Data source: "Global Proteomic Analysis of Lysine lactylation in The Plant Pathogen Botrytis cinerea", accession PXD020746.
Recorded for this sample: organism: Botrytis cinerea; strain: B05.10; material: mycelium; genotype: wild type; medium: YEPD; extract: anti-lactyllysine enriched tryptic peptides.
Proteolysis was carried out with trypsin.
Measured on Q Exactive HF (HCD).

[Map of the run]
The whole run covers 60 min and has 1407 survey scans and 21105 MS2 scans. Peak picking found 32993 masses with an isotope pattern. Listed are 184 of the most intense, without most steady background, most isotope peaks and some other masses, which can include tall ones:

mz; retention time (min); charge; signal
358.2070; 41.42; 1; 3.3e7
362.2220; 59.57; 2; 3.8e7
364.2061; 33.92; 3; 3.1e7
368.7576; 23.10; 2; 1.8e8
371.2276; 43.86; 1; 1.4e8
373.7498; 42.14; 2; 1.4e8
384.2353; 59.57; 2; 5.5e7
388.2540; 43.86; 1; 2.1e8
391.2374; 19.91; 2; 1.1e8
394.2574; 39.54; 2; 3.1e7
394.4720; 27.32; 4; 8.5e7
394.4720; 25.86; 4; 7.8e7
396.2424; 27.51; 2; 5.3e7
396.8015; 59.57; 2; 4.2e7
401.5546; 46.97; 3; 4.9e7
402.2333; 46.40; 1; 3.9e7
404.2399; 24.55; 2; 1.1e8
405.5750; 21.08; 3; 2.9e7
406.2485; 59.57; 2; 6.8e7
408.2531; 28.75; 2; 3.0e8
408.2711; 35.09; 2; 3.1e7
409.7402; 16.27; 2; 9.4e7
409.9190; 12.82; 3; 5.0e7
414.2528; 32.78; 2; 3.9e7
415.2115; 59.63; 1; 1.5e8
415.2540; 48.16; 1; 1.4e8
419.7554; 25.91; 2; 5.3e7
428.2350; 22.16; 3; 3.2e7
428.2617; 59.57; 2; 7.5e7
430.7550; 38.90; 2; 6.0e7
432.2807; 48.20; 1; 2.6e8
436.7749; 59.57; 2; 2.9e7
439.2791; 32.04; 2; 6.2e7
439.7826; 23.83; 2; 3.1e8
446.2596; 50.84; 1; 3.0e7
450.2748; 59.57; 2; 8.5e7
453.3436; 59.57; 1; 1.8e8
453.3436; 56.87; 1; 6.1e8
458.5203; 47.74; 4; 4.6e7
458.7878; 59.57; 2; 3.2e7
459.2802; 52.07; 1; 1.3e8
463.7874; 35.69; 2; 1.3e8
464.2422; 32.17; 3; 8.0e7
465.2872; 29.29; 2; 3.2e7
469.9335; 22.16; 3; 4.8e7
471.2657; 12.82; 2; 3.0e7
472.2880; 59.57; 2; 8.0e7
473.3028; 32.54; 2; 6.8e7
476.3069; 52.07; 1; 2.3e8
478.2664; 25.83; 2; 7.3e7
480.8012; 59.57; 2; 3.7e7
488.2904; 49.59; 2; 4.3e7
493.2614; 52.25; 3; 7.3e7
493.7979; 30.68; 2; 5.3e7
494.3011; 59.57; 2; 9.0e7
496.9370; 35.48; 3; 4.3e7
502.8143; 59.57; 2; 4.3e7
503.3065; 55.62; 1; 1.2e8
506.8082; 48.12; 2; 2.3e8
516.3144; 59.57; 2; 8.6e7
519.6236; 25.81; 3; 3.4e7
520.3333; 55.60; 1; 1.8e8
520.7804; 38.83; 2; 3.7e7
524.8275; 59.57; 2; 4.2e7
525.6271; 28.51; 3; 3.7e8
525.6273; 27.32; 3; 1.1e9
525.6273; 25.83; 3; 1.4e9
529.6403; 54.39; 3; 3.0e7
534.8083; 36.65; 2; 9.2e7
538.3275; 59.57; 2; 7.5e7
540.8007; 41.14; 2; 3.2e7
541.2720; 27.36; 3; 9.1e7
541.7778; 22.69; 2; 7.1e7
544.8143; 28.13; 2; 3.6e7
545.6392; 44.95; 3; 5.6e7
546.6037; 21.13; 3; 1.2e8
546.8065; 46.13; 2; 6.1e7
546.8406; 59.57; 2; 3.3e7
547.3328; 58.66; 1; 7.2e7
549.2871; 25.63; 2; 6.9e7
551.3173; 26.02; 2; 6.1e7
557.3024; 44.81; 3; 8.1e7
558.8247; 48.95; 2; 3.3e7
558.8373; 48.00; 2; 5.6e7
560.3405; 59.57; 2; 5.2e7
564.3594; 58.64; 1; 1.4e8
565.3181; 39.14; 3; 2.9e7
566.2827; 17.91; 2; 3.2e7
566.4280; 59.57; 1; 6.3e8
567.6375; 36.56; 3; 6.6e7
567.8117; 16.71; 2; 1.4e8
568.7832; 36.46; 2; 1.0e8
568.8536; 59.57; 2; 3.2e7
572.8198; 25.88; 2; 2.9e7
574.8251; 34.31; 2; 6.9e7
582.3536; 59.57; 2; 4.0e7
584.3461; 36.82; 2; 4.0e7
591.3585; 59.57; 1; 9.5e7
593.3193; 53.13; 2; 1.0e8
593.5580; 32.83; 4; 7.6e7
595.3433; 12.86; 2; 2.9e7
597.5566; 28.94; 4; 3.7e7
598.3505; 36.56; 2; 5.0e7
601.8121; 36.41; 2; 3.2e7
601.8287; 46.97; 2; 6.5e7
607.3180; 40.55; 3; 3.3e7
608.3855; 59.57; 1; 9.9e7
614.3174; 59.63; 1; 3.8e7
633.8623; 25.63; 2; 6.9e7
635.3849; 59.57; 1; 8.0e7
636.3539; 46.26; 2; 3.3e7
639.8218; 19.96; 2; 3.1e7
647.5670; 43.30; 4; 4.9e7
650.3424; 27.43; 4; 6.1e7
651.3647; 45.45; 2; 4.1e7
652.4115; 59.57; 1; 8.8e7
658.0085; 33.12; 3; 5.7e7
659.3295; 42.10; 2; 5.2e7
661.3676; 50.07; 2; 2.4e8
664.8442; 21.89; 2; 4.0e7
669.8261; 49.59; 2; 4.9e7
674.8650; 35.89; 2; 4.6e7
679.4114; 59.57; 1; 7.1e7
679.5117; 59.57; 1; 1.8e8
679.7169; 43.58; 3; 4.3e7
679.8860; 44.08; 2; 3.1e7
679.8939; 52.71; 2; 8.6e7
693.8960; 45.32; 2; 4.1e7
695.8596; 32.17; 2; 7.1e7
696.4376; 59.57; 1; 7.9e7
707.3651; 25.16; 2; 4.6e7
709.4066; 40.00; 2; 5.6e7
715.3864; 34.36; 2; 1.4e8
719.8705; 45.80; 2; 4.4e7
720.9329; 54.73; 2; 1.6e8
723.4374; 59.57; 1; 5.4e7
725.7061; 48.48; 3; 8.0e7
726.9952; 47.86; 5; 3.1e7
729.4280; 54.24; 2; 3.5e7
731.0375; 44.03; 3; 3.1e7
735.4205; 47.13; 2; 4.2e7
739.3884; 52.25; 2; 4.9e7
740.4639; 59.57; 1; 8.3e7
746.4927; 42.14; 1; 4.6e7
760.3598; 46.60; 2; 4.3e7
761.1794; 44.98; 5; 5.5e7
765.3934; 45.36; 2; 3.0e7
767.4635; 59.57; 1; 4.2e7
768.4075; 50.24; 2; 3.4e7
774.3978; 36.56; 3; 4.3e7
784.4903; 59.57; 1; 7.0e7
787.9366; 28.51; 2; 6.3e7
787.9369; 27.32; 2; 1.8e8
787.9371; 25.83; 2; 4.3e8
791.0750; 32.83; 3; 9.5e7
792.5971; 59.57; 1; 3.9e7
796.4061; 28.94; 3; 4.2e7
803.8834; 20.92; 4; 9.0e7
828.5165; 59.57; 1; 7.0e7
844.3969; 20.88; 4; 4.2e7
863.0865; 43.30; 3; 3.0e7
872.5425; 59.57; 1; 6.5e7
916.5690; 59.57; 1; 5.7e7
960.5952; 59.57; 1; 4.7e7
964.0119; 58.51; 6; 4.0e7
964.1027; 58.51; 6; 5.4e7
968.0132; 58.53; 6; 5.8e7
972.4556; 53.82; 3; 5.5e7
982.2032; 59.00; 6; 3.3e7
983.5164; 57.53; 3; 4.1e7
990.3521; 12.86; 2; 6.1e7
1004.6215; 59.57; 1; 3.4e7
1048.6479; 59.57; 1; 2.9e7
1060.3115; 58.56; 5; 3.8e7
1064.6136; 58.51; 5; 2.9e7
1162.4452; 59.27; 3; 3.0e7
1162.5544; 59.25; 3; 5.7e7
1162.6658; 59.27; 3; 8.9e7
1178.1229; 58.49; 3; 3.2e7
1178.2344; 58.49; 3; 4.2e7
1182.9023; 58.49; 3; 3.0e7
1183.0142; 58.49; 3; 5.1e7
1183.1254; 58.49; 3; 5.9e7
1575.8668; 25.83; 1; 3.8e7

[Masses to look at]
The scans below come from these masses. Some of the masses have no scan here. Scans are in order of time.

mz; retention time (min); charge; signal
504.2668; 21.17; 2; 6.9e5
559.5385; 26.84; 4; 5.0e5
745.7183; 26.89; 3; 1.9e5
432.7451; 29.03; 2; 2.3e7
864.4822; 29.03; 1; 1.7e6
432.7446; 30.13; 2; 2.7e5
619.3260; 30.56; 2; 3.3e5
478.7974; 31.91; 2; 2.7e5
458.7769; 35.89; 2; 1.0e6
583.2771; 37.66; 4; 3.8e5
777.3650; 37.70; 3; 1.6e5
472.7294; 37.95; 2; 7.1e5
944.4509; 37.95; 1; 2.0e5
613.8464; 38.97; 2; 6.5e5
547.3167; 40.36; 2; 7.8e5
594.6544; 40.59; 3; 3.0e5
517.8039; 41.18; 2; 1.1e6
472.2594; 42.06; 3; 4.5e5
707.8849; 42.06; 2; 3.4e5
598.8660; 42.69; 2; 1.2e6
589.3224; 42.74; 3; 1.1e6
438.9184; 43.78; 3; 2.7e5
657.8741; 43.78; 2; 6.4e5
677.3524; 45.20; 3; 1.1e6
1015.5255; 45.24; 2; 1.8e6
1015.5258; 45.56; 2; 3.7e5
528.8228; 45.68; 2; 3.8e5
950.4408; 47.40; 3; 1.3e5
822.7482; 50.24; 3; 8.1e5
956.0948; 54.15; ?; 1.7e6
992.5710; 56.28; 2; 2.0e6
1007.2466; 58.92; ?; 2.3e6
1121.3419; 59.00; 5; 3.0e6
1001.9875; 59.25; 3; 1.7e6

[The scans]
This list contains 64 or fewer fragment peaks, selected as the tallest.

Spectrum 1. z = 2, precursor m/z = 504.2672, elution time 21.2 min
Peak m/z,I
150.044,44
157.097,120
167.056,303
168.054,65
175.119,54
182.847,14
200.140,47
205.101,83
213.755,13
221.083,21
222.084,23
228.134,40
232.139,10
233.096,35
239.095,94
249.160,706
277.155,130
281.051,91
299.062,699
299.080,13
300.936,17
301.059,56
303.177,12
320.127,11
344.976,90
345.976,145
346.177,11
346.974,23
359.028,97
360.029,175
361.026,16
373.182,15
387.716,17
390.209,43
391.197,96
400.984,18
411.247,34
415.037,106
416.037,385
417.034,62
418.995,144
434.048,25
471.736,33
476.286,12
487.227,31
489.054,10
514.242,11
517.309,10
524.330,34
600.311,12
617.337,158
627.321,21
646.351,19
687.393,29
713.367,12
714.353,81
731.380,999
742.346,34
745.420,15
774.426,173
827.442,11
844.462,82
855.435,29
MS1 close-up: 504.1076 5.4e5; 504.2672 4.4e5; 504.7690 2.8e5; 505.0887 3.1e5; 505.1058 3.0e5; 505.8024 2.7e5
Interpretation: YININSQR (99%)
Peak annotations: 175.12 y1, 200.14 int(IN-CO), 228.13 int(IN), 249.16 a2, 277.16 b2, 303.18 y2, 390.21 y3, 391.20 b3, 487.23 y4-NH3, 600.31 b5-H2O, 617.34 y5, 713.37 y6-H2O, 714.35 y6-NH3, 731.38 y6, 827.44 y7-NH3, 844.46 y7

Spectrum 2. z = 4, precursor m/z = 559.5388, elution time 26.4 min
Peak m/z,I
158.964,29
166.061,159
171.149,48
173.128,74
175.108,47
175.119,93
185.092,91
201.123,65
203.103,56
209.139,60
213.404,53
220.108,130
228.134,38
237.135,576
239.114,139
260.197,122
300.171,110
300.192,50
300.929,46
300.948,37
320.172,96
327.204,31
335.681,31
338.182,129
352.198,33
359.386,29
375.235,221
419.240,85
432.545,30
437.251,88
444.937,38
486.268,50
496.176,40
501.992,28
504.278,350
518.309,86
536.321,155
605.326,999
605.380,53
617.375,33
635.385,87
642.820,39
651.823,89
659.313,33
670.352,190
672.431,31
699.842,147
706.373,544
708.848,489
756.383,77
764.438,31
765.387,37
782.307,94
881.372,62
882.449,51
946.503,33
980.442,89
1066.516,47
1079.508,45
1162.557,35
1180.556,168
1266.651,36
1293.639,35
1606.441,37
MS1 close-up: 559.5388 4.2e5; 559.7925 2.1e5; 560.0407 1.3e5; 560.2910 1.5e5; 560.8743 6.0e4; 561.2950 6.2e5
Interpretation: VHTVVVSAQHDENITTESLR (99%)
Peak annotations: 173.13 int(TV-CO), 175.11 int(TT-CO), 175.12 y1, 185.09 int(TT-H2O), 201.12 int(TV), 203.10 int(TT), 209.14 a2, 228.13 int(NI), 237.14 b2, 239.11 int(HT), 300.19 int(TVV), 320.17 b3-H2O, 338.18 b3, 375.24 y3, 419.24 b4-H2O, 437.25 b4, 486.27 y4-H2O, 496.18 int(HDEN), 504.28 y4, 518.31 b5-H2O, 536.32 b5, 605.33 y5, 617.38 b6-H2O, 635.39 b6, 642.82 b12-H2O++, 651.82 b12++, 699.84 b13-H2O++, 706.37 y6, 708.85 b13++, 756.38 b14-H2O++, 765.39 b14++

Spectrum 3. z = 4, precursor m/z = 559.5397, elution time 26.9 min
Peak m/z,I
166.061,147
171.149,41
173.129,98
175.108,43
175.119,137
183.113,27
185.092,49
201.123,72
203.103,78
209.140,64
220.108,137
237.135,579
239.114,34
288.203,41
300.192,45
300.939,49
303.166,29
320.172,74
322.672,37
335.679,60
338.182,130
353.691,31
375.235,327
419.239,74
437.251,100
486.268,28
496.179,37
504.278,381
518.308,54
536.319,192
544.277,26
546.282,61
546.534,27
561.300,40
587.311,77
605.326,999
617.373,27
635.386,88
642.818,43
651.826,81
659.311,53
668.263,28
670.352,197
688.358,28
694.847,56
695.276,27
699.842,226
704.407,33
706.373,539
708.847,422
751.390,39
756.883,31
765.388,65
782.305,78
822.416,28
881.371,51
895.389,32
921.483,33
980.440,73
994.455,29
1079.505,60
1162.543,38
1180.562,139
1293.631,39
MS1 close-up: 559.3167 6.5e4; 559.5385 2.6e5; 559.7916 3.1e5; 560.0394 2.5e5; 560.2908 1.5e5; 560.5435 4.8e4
Same precursor as scan 2. Shared peaks include scan 2's b12++, b13++, b14++, y1, y3, y4, y5 and y6.
Interpretation: VHTVVVSAQHDENITTESLR (99%)
Peak annotations: 173.13 int(TV-CO), 175.11 int(TT-CO), 175.12 y1, 183.11 int(TV-H2O), 185.09 int(TT-H2O), 201.12 int(TV), 203.10 int(TT), 209.14 a2, 237.14 b2, 239.11 int(HT), 288.20 y2, 300.19 int(TVV), 303.17 y5++, 320.17 b3-H2O, 338.18 b3, 353.69 y6++, 375.24 y3, 419.24 b4-H2O, 437.25 b4, 486.27 y4-H2O, 496.18 int(HDEN), 504.28 y4, 518.31 b5-H2O, 536.32 b5, 544.28 b15+++, 605.33 y5, 617.37 b6-H2O, 635.39 b6, 642.82 b12-H2O++, 651.83 b12++, 688.36 y6-H2O, 699.84 b13-H2O++, 704.41 b7-H2O, 706.37 y6, 708.85 b13++, 756.88 b14-NH3++, 765.39 b14++

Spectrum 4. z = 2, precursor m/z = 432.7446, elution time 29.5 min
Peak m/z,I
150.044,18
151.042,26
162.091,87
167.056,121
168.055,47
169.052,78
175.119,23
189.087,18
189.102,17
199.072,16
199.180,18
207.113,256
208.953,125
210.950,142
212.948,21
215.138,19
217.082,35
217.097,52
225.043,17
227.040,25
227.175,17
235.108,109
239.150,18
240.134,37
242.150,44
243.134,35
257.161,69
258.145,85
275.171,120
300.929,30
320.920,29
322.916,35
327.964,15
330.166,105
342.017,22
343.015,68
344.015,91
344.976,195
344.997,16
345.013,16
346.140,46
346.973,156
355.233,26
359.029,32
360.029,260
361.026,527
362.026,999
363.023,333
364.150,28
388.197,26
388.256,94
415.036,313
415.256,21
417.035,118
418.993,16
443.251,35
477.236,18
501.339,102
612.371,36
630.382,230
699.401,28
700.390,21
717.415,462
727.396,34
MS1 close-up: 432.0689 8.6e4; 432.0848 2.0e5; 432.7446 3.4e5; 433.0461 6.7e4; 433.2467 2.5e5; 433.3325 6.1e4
Interpretation: FSELLQK (99%)
Peak annotations: 207.11 a2, 217.10 b2-H2O, 235.11 b2, 257.16 y2-H2O, 258.15 y2-NH3, 275.17 y2, 330.17 int(SEL), 346.14 b3-H2O, 355.23 int(LLQ), 364.15 b3, 388.26 y3, 443.25 int(SELL), 477.24 b4, 501.34 y4, 612.37 y5-H2O, 630.38 y5, 699.40 y6-H2O, 700.39 y6-NH3, 717.42 y6

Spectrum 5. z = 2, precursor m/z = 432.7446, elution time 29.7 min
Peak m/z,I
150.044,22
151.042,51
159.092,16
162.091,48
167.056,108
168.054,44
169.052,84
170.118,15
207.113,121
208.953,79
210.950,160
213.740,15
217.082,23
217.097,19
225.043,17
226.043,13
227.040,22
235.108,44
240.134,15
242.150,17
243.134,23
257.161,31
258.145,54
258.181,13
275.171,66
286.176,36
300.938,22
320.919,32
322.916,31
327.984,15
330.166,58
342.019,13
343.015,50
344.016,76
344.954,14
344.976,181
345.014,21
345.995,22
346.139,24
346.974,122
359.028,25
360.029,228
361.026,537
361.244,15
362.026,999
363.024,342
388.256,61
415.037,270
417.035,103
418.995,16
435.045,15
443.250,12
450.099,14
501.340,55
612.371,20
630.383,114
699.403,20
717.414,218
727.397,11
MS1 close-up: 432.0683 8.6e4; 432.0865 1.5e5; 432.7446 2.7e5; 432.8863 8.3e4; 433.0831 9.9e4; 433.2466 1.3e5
The same precursor as scan 4 and at about the same time. Shared peaks include that scan's b2, y2, y3, y4, y5 and y6.
Interpretation: FSELLQK (99%)
Peak annotations: 207.11 a2, 217.10 b2-H2O, 235.11 b2, 257.16 y2-H2O, 258.15 y2-NH3, 275.17 y2, 346.14 b3-H2O, 388.26 y3, 501.34 y4, 612.37 y5-H2O, 630.38 y5, 699.40 y6-H2O, 717.41 y6

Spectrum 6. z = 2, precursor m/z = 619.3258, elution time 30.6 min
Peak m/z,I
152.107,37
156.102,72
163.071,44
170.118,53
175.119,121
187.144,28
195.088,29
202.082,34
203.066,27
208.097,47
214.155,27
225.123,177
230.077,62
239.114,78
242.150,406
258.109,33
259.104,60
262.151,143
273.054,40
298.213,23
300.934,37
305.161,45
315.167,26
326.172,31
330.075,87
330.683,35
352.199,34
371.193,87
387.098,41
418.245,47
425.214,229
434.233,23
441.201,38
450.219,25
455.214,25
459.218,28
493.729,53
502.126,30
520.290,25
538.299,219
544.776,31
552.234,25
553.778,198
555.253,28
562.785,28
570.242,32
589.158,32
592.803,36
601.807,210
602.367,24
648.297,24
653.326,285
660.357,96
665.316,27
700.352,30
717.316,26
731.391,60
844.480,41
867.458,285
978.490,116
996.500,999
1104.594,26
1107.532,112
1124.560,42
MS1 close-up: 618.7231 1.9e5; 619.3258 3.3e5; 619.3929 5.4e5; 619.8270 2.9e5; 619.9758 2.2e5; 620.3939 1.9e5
Interpretation: LQEK[hydroxyisobutyryl]DIYSR (90%)
Peak annotations: 175.12 y1, 214.16 a2, 225.12 b2-NH3, 242.15 b2, 258.11 int(QE), 262.15 y2, 371.19 b3, 425.21 y3, 434.23 y6++, 520.29 y4-H2O, 538.30 y4, 553.78 y8-H2O++, 562.79 y8++, 653.33 y5, 700.35 b5, 867.46 y6, 978.49 y7-H2O, 996.50 y7, 1107.53 y8-NH3, 1124.56 y8

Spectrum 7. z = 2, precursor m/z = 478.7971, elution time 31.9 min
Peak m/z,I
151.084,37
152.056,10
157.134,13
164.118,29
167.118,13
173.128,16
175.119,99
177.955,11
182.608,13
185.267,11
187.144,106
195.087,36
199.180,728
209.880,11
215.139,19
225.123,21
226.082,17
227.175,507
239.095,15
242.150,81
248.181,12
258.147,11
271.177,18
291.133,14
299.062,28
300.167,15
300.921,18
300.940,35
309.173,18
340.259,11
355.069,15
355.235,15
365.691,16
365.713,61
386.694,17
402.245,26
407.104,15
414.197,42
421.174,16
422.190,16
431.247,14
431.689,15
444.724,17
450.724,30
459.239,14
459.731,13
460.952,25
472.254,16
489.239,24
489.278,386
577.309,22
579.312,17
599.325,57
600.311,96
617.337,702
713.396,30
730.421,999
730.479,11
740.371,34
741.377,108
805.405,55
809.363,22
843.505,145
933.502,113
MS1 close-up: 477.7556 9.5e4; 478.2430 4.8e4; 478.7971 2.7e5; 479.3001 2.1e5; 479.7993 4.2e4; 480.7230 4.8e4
Interpretation: LLIQSNIR (95%)
Peak annotations: 175.12 y1, 199.18 a2, 227.18 b2, 242.15 int(IQ), 271.18 y2-NH3, 300.17 y5-H2O++, 309.17 y5++, 340.26 b3, 355.24 int(LIQ), 365.71 y6++, 402.25 y3, 472.25 y4-NH3, 489.28 y4, 599.33 y5-H2O, 600.31 y5-NH3, 617.34 y5, 713.40 y6-NH3, 730.42 y6, 843.51 y7

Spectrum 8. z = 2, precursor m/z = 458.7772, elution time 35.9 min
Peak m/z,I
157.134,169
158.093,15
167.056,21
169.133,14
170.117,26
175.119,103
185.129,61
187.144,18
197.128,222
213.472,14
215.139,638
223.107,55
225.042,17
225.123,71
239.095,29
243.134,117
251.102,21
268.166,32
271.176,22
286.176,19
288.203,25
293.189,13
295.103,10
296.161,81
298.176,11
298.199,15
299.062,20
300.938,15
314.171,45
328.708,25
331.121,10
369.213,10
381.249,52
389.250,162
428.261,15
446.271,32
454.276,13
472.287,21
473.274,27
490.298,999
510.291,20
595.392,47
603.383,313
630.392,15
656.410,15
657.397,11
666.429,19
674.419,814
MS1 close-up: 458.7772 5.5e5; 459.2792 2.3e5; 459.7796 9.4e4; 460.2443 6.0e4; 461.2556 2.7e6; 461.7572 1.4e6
Interpretation: EIAITTLR (99%)
Peak annotations: 157.13 int(IA-CO), 158.09 y1-NH3, 175.12 y1, 185.13 int(IA), 215.14 a2, 225.12 b2-H2O, 243.13 b2, 271.18 y2-NH3, 286.18 a3, 288.20 y2, 293.19 y5-H2O++, 296.16 b3-H2O, 314.17 b3, 328.71 y6-H2O++, 389.25 y3, 472.29 y4-H2O, 473.27 y4-NH3, 490.30 y4, 510.29 b5-H2O, 603.38 y5, 656.41 y6-H2O, 657.40 y6-NH3, 674.42 y6

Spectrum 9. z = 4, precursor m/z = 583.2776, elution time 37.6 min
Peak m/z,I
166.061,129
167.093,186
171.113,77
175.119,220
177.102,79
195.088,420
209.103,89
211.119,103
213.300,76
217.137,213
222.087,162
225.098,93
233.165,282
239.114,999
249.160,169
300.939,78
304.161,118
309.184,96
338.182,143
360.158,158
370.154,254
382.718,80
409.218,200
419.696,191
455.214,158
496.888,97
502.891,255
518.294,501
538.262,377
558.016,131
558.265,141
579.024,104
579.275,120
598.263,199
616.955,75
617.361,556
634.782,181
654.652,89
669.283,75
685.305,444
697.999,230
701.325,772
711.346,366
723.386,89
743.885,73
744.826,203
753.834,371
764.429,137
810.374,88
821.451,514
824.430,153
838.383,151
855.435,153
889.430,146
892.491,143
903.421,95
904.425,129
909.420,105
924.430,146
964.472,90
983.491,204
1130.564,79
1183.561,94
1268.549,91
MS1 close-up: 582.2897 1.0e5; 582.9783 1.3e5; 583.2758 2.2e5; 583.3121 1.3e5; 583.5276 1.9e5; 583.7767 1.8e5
Interpretation: THMLDLIHTTEEAHYEAYR (99%)
Peak annotations: 175.12 y1, 209.10 int(AH), 211.12 a2, 239.11 b2, 338.18 y2, 360.16 int(MLD), 370.15 b3, 409.22 y3, 419.70 y6++, 455.21 y7++, 502.89 y12+++, 538.26 y4, 558.02 y18++++, 558.27 y18++++ 13C, 579.02 prec-NH3++++, 579.28 prec-NH3++++ 13C, 598.26 b5, 634.78 y10++, 685.31 y11++, 698.00 y17+++, 701.33 y5, 711.35 b6, 744.83 y12-H2O++, 753.83 y12++, 810.37 y13++, 824.43 b7, 838.38 y6, 909.42 y7, 924.43 y15++, 1268.55 y10

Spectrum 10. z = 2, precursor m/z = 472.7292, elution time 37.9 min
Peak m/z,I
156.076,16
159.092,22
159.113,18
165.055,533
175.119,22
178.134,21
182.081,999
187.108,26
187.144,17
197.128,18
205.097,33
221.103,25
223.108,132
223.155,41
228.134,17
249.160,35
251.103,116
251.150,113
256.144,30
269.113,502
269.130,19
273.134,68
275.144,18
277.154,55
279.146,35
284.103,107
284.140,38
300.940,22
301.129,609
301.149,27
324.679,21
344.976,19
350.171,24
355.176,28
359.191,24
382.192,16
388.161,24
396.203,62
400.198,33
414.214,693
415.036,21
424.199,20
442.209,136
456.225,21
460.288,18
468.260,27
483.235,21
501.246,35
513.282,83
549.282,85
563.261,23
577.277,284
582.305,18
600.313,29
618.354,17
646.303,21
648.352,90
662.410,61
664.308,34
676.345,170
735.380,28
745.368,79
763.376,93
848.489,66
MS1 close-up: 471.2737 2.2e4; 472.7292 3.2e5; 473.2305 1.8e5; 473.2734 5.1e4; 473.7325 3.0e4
Interpretation: YHLYVSY (95%)
Peak annotations: 159.11 int(VS-CO), 182.08 y1, 187.11 int(VS), 223.16 int(HL-CO), 249.16 int(LY-CO), 251.10 y2-H2O, 251.15 int(HL), 269.11 y2, 273.13 a2, 277.15 int(LY), 301.13 b2, 350.17 y3-H2O, 382.19 b6++, 396.20 b3-H2O, 414.21 b3, 513.28 int(HLYV), 549.28 a4, 577.28 b4, 648.35 a5, 676.35 b5, 735.38 a6, 745.37 b6-H2O, 763.38 b6

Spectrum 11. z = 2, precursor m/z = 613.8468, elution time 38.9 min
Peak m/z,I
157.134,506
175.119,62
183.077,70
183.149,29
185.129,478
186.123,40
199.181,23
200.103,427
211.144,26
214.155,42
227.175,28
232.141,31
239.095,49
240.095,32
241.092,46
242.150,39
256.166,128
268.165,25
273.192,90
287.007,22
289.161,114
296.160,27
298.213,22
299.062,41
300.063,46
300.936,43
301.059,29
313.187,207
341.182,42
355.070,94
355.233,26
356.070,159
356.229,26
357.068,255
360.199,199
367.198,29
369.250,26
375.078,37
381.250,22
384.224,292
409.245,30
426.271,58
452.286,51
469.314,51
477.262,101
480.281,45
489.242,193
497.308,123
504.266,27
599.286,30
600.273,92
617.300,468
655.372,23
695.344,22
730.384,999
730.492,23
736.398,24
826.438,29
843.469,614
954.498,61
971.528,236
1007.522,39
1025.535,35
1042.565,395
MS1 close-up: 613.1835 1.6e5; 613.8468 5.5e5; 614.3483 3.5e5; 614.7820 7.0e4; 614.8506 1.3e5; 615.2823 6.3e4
Interpretation: AIAQIIQEAGGR (99%)
Peak annotations: 157.13 a2, 175.12 y1, 185.13 b2, 199.18 int(II-CO), 200.10 int(AQ), 214.16 int(QI-CO), 227.18 int(II), 232.14 y2, 242.15 int(QI), 256.17 b3, 289.16 y3, 313.19 int(IAQ), 355.23 int(QII), 356.23 a4, 360.20 y4, 367.20 b4-NH3, 384.22 b4, 426.27 int(IAQI), 469.31 a5, 477.26 y9-H2O++, 480.28 b5-NH3, 489.24 y5, 497.31 b5, 599.29 y6-H2O, 600.27 y6-NH3, 617.30 y6, 730.38 y7, 826.44 y8-NH3, 843.47 y8, 954.50 y9-NH3, 971.53 y9, 1025.54 y10-NH3, 1042.57 y10

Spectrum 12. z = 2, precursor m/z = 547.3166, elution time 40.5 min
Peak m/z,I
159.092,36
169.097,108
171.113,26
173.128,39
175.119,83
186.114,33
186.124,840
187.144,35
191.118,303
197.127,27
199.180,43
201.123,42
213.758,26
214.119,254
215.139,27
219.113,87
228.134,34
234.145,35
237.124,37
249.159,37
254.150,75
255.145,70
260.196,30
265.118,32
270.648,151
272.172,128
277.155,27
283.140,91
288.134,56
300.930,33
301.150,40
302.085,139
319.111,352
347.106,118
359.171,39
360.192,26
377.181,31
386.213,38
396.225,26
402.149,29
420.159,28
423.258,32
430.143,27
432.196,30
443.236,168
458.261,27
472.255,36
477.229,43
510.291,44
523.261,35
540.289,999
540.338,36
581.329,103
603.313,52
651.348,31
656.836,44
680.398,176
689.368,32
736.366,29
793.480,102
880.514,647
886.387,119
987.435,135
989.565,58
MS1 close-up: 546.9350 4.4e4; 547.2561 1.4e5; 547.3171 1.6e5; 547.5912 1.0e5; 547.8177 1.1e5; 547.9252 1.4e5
Interpretation: NVSIVASYIK (98%)
Peak annotations: 186.12 a2, 214.12 b2, 260.20 y2, 283.14 b3-H2O, 301.15 b3, 396.23 b4-H2O, 423.26 y3, 510.29 y4, 581.33 y5, 680.40 y6, 793.48 y7, 880.51 y8

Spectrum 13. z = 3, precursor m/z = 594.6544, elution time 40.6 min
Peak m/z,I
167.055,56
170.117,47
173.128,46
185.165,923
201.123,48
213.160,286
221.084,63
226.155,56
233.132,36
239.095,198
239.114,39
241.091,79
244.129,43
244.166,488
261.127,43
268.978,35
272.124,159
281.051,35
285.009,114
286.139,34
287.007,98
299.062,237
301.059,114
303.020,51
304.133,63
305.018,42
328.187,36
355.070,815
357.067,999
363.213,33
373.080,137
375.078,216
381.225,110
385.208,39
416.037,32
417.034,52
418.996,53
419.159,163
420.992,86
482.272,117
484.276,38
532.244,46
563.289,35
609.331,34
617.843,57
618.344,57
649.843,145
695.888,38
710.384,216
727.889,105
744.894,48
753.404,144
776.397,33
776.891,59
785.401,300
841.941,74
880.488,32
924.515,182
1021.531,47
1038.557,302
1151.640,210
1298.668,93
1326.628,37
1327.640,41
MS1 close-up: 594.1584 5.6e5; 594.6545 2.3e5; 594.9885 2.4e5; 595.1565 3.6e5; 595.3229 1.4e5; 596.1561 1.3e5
Interpretation: VLDGVM[Oxidation]LNK[hydroxyisobutyryl]DITHPK (90%)
Peak annotations: 185.17 a2, 213.16 b2, 226.16 y2-H2O, 233.13 int(M[Oxidation]L-CO), 239.11 int(TH), 244.17 y2, 261.13 int(M[Oxidation]L), 272.12 int(DGV), 286.14 int(LDG), 304.13 int(GVM[Oxidation]), 328.19 b3, 363.21 y3-H2O, 381.23 y3, 385.21 b4, 419.16 int(DGVM[Oxidation]), 482.27 y4, 484.28 b5, 617.84 y10-CH4SO++, 618.34 y10-CH4SO++ 13C, 649.84 y10++, 695.89 y12-CH4SO++, 710.38 y6, 727.89 y12++, 753.40 y13-CH4SO++, 776.40 y13-H2O++, 776.89 y13-NH3++, 785.40 y13++, 841.94 y14++, 924.52 y7, 1021.53 y8-NH3, 1038.56 y8, 1151.64 y9, 1298.67 y10

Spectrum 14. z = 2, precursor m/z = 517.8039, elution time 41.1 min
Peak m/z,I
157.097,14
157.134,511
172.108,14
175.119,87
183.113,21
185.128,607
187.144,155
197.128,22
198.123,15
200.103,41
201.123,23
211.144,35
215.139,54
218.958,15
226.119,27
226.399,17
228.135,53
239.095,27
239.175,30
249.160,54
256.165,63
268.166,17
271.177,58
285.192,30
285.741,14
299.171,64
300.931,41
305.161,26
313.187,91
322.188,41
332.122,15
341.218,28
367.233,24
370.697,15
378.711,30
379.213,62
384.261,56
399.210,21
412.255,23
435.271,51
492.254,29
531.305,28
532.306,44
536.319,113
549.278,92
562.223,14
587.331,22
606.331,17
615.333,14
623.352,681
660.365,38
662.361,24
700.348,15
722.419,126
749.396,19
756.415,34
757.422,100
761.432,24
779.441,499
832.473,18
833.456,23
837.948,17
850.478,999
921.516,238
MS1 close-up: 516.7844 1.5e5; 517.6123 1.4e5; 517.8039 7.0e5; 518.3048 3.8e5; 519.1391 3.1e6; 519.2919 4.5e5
Interpretation: LAAGVSTIFR (99%)
Peak annotations: 157.10 int(GV), 157.13 a2, 175.12 y1, 185.13 b2, 187.14 int(TI-CO), 197.13 int(TI-H2O), 200.10 int(AAG), 215.14 int(TI), 228.14 int(AGV), 256.17 b3, 285.19 a4, 299.17 int(AAGV), 305.16 y2-NH3, 313.19 b4, 322.19 y2, 384.26 a5, 412.26 b5, 435.27 y3, 536.32 y4, 606.33 y5-NH3, 623.35 y5, 722.42 y6, 761.43 y7-H2O, 779.44 y7, 832.47 y8-H2O, 833.46 y8-NH3, 850.48 y8, 921.52 y9

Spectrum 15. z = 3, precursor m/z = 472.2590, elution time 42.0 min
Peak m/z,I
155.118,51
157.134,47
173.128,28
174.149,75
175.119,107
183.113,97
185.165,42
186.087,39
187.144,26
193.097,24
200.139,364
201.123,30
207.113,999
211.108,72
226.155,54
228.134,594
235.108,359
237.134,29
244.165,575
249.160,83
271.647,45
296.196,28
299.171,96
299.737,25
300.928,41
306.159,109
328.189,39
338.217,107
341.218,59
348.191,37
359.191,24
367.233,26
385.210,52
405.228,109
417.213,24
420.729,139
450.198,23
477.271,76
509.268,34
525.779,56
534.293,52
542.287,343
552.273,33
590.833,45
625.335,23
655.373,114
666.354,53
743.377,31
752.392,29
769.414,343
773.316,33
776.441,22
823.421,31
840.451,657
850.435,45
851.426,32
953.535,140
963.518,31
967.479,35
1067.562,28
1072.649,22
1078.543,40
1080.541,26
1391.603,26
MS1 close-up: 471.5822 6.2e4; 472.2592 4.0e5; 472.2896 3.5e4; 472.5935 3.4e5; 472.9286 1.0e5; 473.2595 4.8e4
Interpretation: AYLNIANIHVMR (99%)
Peak annotations: 175.12 y1, 186.09 int(AN), 200.14 int(LN-CO), 207.11 a2, 228.13 int(LN), 235.11 b2, 237.13 int(HV), 271.65 y4++, 299.17 int(NIA), 306.16 y2, 328.19 y5++, 341.22 int(LNI), 348.19 b3, 385.21 y6++, 405.23 y3, 420.73 y7++, 477.27 y8++, 525.78 y9-NH3++, 534.29 y9++, 542.29 y4, 590.83 y10++, 655.37 y5, 743.38 b7-NH3, 752.39 y6-NH3, 769.41 y6, 823.42 y7-NH3, 840.45 y7, 953.54 y8

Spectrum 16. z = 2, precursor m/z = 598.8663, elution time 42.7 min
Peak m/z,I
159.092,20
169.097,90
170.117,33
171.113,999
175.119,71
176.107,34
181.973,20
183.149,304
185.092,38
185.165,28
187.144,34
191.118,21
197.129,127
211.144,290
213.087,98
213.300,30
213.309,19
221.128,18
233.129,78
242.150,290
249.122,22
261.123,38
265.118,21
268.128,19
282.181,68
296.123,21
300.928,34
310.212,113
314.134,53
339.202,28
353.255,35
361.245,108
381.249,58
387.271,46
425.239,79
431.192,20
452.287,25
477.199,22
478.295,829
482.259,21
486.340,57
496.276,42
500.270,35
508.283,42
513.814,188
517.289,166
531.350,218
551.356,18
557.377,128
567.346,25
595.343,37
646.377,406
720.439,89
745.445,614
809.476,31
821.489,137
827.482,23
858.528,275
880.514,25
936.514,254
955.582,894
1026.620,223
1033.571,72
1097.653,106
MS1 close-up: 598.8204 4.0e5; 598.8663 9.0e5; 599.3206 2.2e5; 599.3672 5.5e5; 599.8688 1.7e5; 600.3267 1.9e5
Interpretation: VAAPLVDGLKK[hydroxyisobutyryl] (55%); VAAPLVDGLK[hydroxyisobutyryl]K (35%)
Peak annotations (best match): 169.10 int(AP), 171.11 b2, 183.15 int(PL-CO), 211.14 int(PL), 242.15 b3, 282.18 int(APL), 310.21 int(PLV), 339.20 b4, 361.25 y2, 381.25 int(APLV), 425.24 int(PLVD), 452.29 b5, 478.30 y8++, 482.26 int(PLVDG), 513.81 y9++, 531.35 y4, 551.36 b6, 595.34 int(PLVDGL), 646.38 y5, 745.45 y6, 858.53 y7, 955.58 y8, 1026.62 y9, 1097.65 y10

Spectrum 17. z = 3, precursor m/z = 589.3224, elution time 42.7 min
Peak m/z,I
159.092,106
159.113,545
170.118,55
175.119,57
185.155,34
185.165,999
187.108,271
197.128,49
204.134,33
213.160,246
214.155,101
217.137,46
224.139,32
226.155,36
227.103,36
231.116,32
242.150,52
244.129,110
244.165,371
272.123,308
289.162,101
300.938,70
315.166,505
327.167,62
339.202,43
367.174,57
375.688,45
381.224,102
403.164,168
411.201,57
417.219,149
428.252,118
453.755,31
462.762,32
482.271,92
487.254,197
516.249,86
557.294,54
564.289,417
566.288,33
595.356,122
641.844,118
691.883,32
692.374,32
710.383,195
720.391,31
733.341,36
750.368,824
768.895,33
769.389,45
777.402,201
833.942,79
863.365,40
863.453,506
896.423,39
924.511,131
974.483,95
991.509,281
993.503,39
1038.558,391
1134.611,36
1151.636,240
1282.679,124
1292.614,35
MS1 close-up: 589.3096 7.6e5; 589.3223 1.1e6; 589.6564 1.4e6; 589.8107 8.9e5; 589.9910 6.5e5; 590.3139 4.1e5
Compared with scan 13, this peptide measures about 16.00 Da lighter. Shared peaks include scan 13's b2, y2, y3, y4, y6, y7, y8 and y9. Shifted by that mass, divided by the ion's charge: that scan's y10 to 1282.68, y10++ to 641.84, y13++ to 777.40, y14++ to 833.94.
Interpretation: VLDGVMLNK[hydroxyisobutyryl]DITHPK (90%)
Peak annotations: 185.17 a2, 213.16 b2, 226.16 y2-H2O, 244.17 y2, 272.12 int(DGV), 381.22 y3, 403.16 int(DGVM), 453.76 y7-H2O++, 462.76 y7++, 482.27 y4, 557.29 int(LNK[hydroxyisobutyryl]D), 595.36 y5, 641.84 y10++, 692.37 y6-H2O, 710.38 y6, 768.90 y13-NH3++, 777.40 y13++, 833.94 y14++, 924.51 y7, 1038.56 y8, 1134.61 y9-NH3, 1151.64 y9, 1282.68 y10

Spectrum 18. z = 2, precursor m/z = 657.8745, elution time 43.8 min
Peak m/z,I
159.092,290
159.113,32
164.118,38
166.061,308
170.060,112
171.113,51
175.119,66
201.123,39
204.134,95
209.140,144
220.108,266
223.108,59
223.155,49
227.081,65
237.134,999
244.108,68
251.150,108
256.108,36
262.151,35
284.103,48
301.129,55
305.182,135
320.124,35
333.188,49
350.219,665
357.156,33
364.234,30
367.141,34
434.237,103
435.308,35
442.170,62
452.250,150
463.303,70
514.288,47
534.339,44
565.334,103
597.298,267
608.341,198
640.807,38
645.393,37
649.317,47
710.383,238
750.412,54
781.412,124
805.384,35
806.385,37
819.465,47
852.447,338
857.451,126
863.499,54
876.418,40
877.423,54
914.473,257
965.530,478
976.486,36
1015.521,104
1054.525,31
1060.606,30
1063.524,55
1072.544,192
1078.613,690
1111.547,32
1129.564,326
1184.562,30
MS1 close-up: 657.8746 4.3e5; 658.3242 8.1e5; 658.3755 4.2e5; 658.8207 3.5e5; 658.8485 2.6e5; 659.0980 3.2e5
Interpretation: VHLIATDIFTGK (99%)
Peak annotations: 204.13 y2, 209.14 a2, 223.16 int(HL-CO), 237.13 b2, 251.15 int(HL), 305.18 y3, 350.22 b3, 364.23 int(HLI), 434.24 y4-H2O, 435.31 a4, 452.25 y4, 463.30 b4, 534.34 b5, 565.33 y5, 608.34 y11++, 750.41 b7, 781.41 y7, 852.45 y8, 863.50 b8, 965.53 y9, 1060.61 y10-H2O, 1078.61 y10
Looks chimeric with: WGGTGFIYTASR (2+, m/z 658.32): 175.12 y1, 244.11 b2, 262.15 y2, 301.13 b3, 333.19 y3, 597.30 y5, 710.38 y6, 857.45 y7, 914.47 y8, 1015.52 y9, 1072.54 y10, 1129.56 y11

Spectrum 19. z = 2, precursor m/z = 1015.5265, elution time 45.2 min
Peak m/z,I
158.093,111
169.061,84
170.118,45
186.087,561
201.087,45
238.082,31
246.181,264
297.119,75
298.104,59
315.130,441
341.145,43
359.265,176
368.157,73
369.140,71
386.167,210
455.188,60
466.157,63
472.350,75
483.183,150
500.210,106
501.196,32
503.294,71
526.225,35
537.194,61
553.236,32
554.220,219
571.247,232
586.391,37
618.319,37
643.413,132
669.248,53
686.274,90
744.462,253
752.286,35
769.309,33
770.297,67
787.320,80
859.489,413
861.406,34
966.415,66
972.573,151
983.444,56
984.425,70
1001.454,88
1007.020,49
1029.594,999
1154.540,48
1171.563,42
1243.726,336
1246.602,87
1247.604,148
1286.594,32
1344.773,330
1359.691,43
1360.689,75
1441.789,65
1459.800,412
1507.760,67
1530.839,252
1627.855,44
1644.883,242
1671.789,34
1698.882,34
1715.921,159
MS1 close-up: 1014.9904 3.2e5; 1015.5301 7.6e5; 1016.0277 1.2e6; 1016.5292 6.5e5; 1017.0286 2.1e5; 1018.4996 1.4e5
Interpretation: NAEANADTK[hydroxyisobutyryl]GLDTGNLIVK (90%)
Peak annotations: 158.09 a2, 169.06 b2-NH3, 186.09 b2, 201.09 int(AE), 246.18 y2, 297.12 b3-H2O, 298.10 b3-NH3, 315.13 b3, 359.27 y3, 368.16 b4-H2O, 369.14 b4-NH3, 386.17 b4, 472.35 y4, 483.18 b5-NH3, 500.21 b5, 553.24 b6-H2O, 554.22 b6-NH3, 571.25 b6, 586.39 y5, 643.41 y6, 669.25 b7-NH3, 686.27 b7, 744.46 y7, 769.31 b8-H2O, 770.30 b8-NH3, 787.32 b8, 859.49 y8, 972.57 y9, 983.44 b9-H2O, 984.43 b9-NH3, 1001.45 b9, 1007.02 prec-NH3++, 1029.59 y10, 1154.54 b11-NH3, 1171.56 b11, 1243.73 y11, 1286.59 b12, 1344.77 y12, 1441.79 y13-H2O, 1459.80 y13, 1530.84 y14, 1627.86 y15-NH3, 1644.88 y15, 1671.79 b16, 1698.88 y16-NH3, 1715.92 y16

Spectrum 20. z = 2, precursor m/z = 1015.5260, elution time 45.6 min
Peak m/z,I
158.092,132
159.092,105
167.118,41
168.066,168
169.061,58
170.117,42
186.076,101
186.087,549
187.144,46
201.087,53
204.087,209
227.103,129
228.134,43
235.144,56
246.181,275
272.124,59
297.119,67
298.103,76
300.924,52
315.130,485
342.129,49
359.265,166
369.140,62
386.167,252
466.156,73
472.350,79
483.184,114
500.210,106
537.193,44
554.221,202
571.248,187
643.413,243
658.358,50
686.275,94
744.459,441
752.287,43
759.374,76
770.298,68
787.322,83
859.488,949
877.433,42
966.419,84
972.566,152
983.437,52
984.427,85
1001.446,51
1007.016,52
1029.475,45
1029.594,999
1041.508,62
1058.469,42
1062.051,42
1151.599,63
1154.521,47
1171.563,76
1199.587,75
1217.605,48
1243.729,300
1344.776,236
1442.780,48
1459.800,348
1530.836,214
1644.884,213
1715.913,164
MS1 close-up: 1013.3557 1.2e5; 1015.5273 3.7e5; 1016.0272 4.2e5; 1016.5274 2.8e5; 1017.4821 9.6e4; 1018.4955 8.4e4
Same precursor as scan 19 and at about the same time. Shared peaks include scan 19's y9, y10, y11, y12, y13, y14, y15 and y16.
Interpretation: NAEANADTK[hydroxyisobutyryl]GLDTGNLIVK (90%)
Peak annotations: 158.09 a2, 169.06 b2-NH3, 186.09 b2, 201.09 int(AE), 228.13 int(NL), 246.18 y2, 272.12 int(AEA), 297.12 b3-H2O, 298.10 b3-NH3, 315.13 b3, 359.27 y3, 369.14 b4-NH3, 386.17 b4, 472.35 y4, 483.18 b5-NH3, 500.21 b5, 554.22 b6-NH3, 571.25 b6, 643.41 y6, 686.28 b7, 744.46 y7, 770.30 b8-NH3, 787.32 b8, 859.49 y8, 972.57 y9, 983.44 b9-H2O, 984.43 b9-NH3, 1001.45 b9, 1007.02 prec-NH3++, 1029.59 y10, 1058.47 b10, 1171.56 b11, 1243.73 y11, 1344.78 y12, 1442.78 y13-NH3, 1459.80 y13, 1530.84 y14, 1644.88 y15, 1715.91 y16

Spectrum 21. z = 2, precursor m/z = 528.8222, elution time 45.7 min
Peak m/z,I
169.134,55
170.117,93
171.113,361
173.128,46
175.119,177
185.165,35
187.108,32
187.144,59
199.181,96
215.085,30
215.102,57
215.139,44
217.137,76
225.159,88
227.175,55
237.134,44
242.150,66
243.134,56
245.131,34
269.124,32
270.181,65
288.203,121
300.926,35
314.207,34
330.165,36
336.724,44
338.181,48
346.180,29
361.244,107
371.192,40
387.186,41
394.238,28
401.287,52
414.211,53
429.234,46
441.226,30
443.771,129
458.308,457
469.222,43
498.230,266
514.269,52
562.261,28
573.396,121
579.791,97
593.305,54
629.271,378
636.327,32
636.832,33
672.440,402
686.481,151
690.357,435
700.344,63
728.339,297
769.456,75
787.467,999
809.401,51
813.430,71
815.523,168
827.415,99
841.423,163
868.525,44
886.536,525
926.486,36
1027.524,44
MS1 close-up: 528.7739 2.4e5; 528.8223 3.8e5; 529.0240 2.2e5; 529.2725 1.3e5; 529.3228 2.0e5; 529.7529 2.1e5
Interpretation: GLVDK[hydroxyisobutyryl]GILR (90%)
Peak annotations: 171.11 b2, 175.12 y1, 187.11 int(VD-CO), 199.18 int(IL-CO), 215.10 int(VD), 227.18 int(IL), 270.18 b3, 288.20 y2, 330.17 int(DK[hydroxyisobutyryl]), 336.72 y5++, 387.19 int(DK[hydroxyisobutyryl]G), 394.24 y6++, 401.29 y3, 429.23 int(VDK[hydroxyisobutyryl]), 443.77 y7++, 458.31 y4, 672.44 y5, 787.47 y6, 868.53 y7-H2O, 886.54 y7

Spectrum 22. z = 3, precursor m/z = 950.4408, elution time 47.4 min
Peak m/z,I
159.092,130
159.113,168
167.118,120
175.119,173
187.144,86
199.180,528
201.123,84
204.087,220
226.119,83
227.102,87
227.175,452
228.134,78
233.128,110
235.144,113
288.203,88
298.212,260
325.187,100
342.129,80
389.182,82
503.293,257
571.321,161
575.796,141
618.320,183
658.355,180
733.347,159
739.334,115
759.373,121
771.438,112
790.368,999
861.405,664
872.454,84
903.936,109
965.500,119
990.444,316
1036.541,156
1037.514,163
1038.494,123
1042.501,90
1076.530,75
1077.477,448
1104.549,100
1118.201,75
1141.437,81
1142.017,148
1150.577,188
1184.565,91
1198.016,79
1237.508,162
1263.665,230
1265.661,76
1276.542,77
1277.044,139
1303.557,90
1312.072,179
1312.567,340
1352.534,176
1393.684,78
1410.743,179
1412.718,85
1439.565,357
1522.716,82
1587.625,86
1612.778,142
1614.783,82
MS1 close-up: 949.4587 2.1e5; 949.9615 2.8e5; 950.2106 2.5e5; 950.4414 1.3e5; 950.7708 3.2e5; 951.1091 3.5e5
Interpretation: LLAASSDAHVANLFSDC[Carbamidomethyl]SEAGDDSGAIR (99%)
Peak annotations: 175.12 y1, 199.18 a2, 227.18 b2, 228.13 int(NL), 288.20 y2, 298.21 b3, 503.29 y5, 575.80 b12++, 618.32 y6, 733.35 y7, 790.37 y8, 861.41 y9, 965.50 b10, 990.44 y10, 1036.54 b11, 1077.48 y11, 1150.58 b12, 1237.51 y12, 1263.67 b13, 1276.54 y25++, 1277.04 y25++ 13C, 1303.56 y26-NH3++, 1312.07 y26++, 1312.57 y26++ 13C, 1352.53 y13, 1410.74 b14, 1439.57 y14

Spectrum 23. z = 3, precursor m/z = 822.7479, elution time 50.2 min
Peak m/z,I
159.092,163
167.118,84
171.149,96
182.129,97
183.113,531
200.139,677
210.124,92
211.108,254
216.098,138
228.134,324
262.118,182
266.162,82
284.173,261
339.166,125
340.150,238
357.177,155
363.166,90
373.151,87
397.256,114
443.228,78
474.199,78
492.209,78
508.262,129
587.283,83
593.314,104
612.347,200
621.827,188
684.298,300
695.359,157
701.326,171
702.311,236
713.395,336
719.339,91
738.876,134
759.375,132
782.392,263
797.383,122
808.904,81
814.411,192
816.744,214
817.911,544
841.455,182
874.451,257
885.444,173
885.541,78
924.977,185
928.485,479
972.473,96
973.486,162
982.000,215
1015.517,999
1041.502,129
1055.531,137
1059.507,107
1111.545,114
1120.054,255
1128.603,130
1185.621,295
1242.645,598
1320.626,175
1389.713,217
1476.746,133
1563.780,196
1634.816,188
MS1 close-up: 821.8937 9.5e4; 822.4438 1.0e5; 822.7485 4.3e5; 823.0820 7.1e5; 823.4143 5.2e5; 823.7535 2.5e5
Interpretation: QVEFNTIASSFGGLSSQTSQLHK (99%)
Peak annotations: 200.14 a2, 210.12 b2-H2O, 211.11 b2-NH3, 216.10 int(NT), 228.13 b2, 262.12 int(FN), 266.16 y2-H2O, 284.17 y2, 339.17 b3-H2O, 340.15 b3-NH3, 357.18 b3, 363.17 int(FNT), 397.26 y3, 492.21 int(EFNT), 508.26 y9++, 593.31 y11++, 612.35 y5, 621.83 y12++, 695.36 y13++, 701.33 b6-H2O, 702.31 b6-NH3, 713.40 y6, 719.34 b6, 738.88 y14++, 782.39 y15++, 808.90 y16-H2O++, 814.41 b7-H2O, 816.74 prec-H2O+++, 817.91 y16++, 841.46 y7, 874.45 y17++, 885.44 b8-H2O, 924.98 y18++, 928.49 y8, 972.47 b9-H2O, 973.49 y19-NH3++, 982.00 y19++, 1015.52 y9, 1055.53 y20++, 1059.51 b10-H2O, 1111.55 y21-NH3++, 1120.05 y21++, 1128.60 y10, 1185.62 y11, 1242.65 y12, 1320.63 b13-H2O, 1389.71 y13, 1476.75 y14, 1563.78 y15, 1634.82 y16

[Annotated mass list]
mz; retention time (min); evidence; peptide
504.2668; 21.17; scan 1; YININSQR
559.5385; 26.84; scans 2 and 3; VHTVVVSAQHDENITTESLR
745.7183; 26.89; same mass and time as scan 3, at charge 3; VHTVVVSAQHDENITTESLR
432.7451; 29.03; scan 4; FSELLQK
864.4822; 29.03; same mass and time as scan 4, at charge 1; FSELLQK
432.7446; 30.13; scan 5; FSELLQK
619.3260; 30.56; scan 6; LQEK[hydroxyisobutyryl]DIYSR
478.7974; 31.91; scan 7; LLIQSNIR
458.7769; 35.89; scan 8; EIAITTLR
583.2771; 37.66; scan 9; THMLDLIHTTEEAHYEAYR
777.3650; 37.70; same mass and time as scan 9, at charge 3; THMLDLIHTTEEAHYEAYR
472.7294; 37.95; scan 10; YHLYVSY
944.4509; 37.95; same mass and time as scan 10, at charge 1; YHLYVSY
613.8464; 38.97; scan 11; AIAQIIQEAGGR
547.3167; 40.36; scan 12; NVSIVASYIK
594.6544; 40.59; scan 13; VLDGVM[Oxidation]LNK[hydroxyisobutyryl]DITHPK
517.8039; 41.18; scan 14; LAAGVSTIFR
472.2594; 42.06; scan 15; AYLNIANIHVMR
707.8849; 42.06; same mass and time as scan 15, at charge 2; AYLNIANIHVMR
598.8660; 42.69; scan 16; VAAPLVDGLKK[hydroxyisobutyryl] (site uncertain)
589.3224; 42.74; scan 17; VLDGVMLNK[hydroxyisobutyryl]DITHPK
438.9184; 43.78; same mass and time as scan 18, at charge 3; VHLIATDIFTGK
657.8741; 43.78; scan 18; VHLIATDIFTGK
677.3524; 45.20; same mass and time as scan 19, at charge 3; NAEANADTK[hydroxyisobutyryl]GLDTGNLIVK
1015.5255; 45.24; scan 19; NAEANADTK[hydroxyisobutyryl]GLDTGNLIVK
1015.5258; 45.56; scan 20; NAEANADTK[hydroxyisobutyryl]GLDTGNLIVK
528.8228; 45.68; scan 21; GLVDK[hydroxyisobutyryl]GILR
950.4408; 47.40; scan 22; LLAASSDAHVANLFSDC[Carbamidomethyl]SEAGDDSGAIR
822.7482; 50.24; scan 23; QVEFNTIASSFGGLSSQTSQLHK
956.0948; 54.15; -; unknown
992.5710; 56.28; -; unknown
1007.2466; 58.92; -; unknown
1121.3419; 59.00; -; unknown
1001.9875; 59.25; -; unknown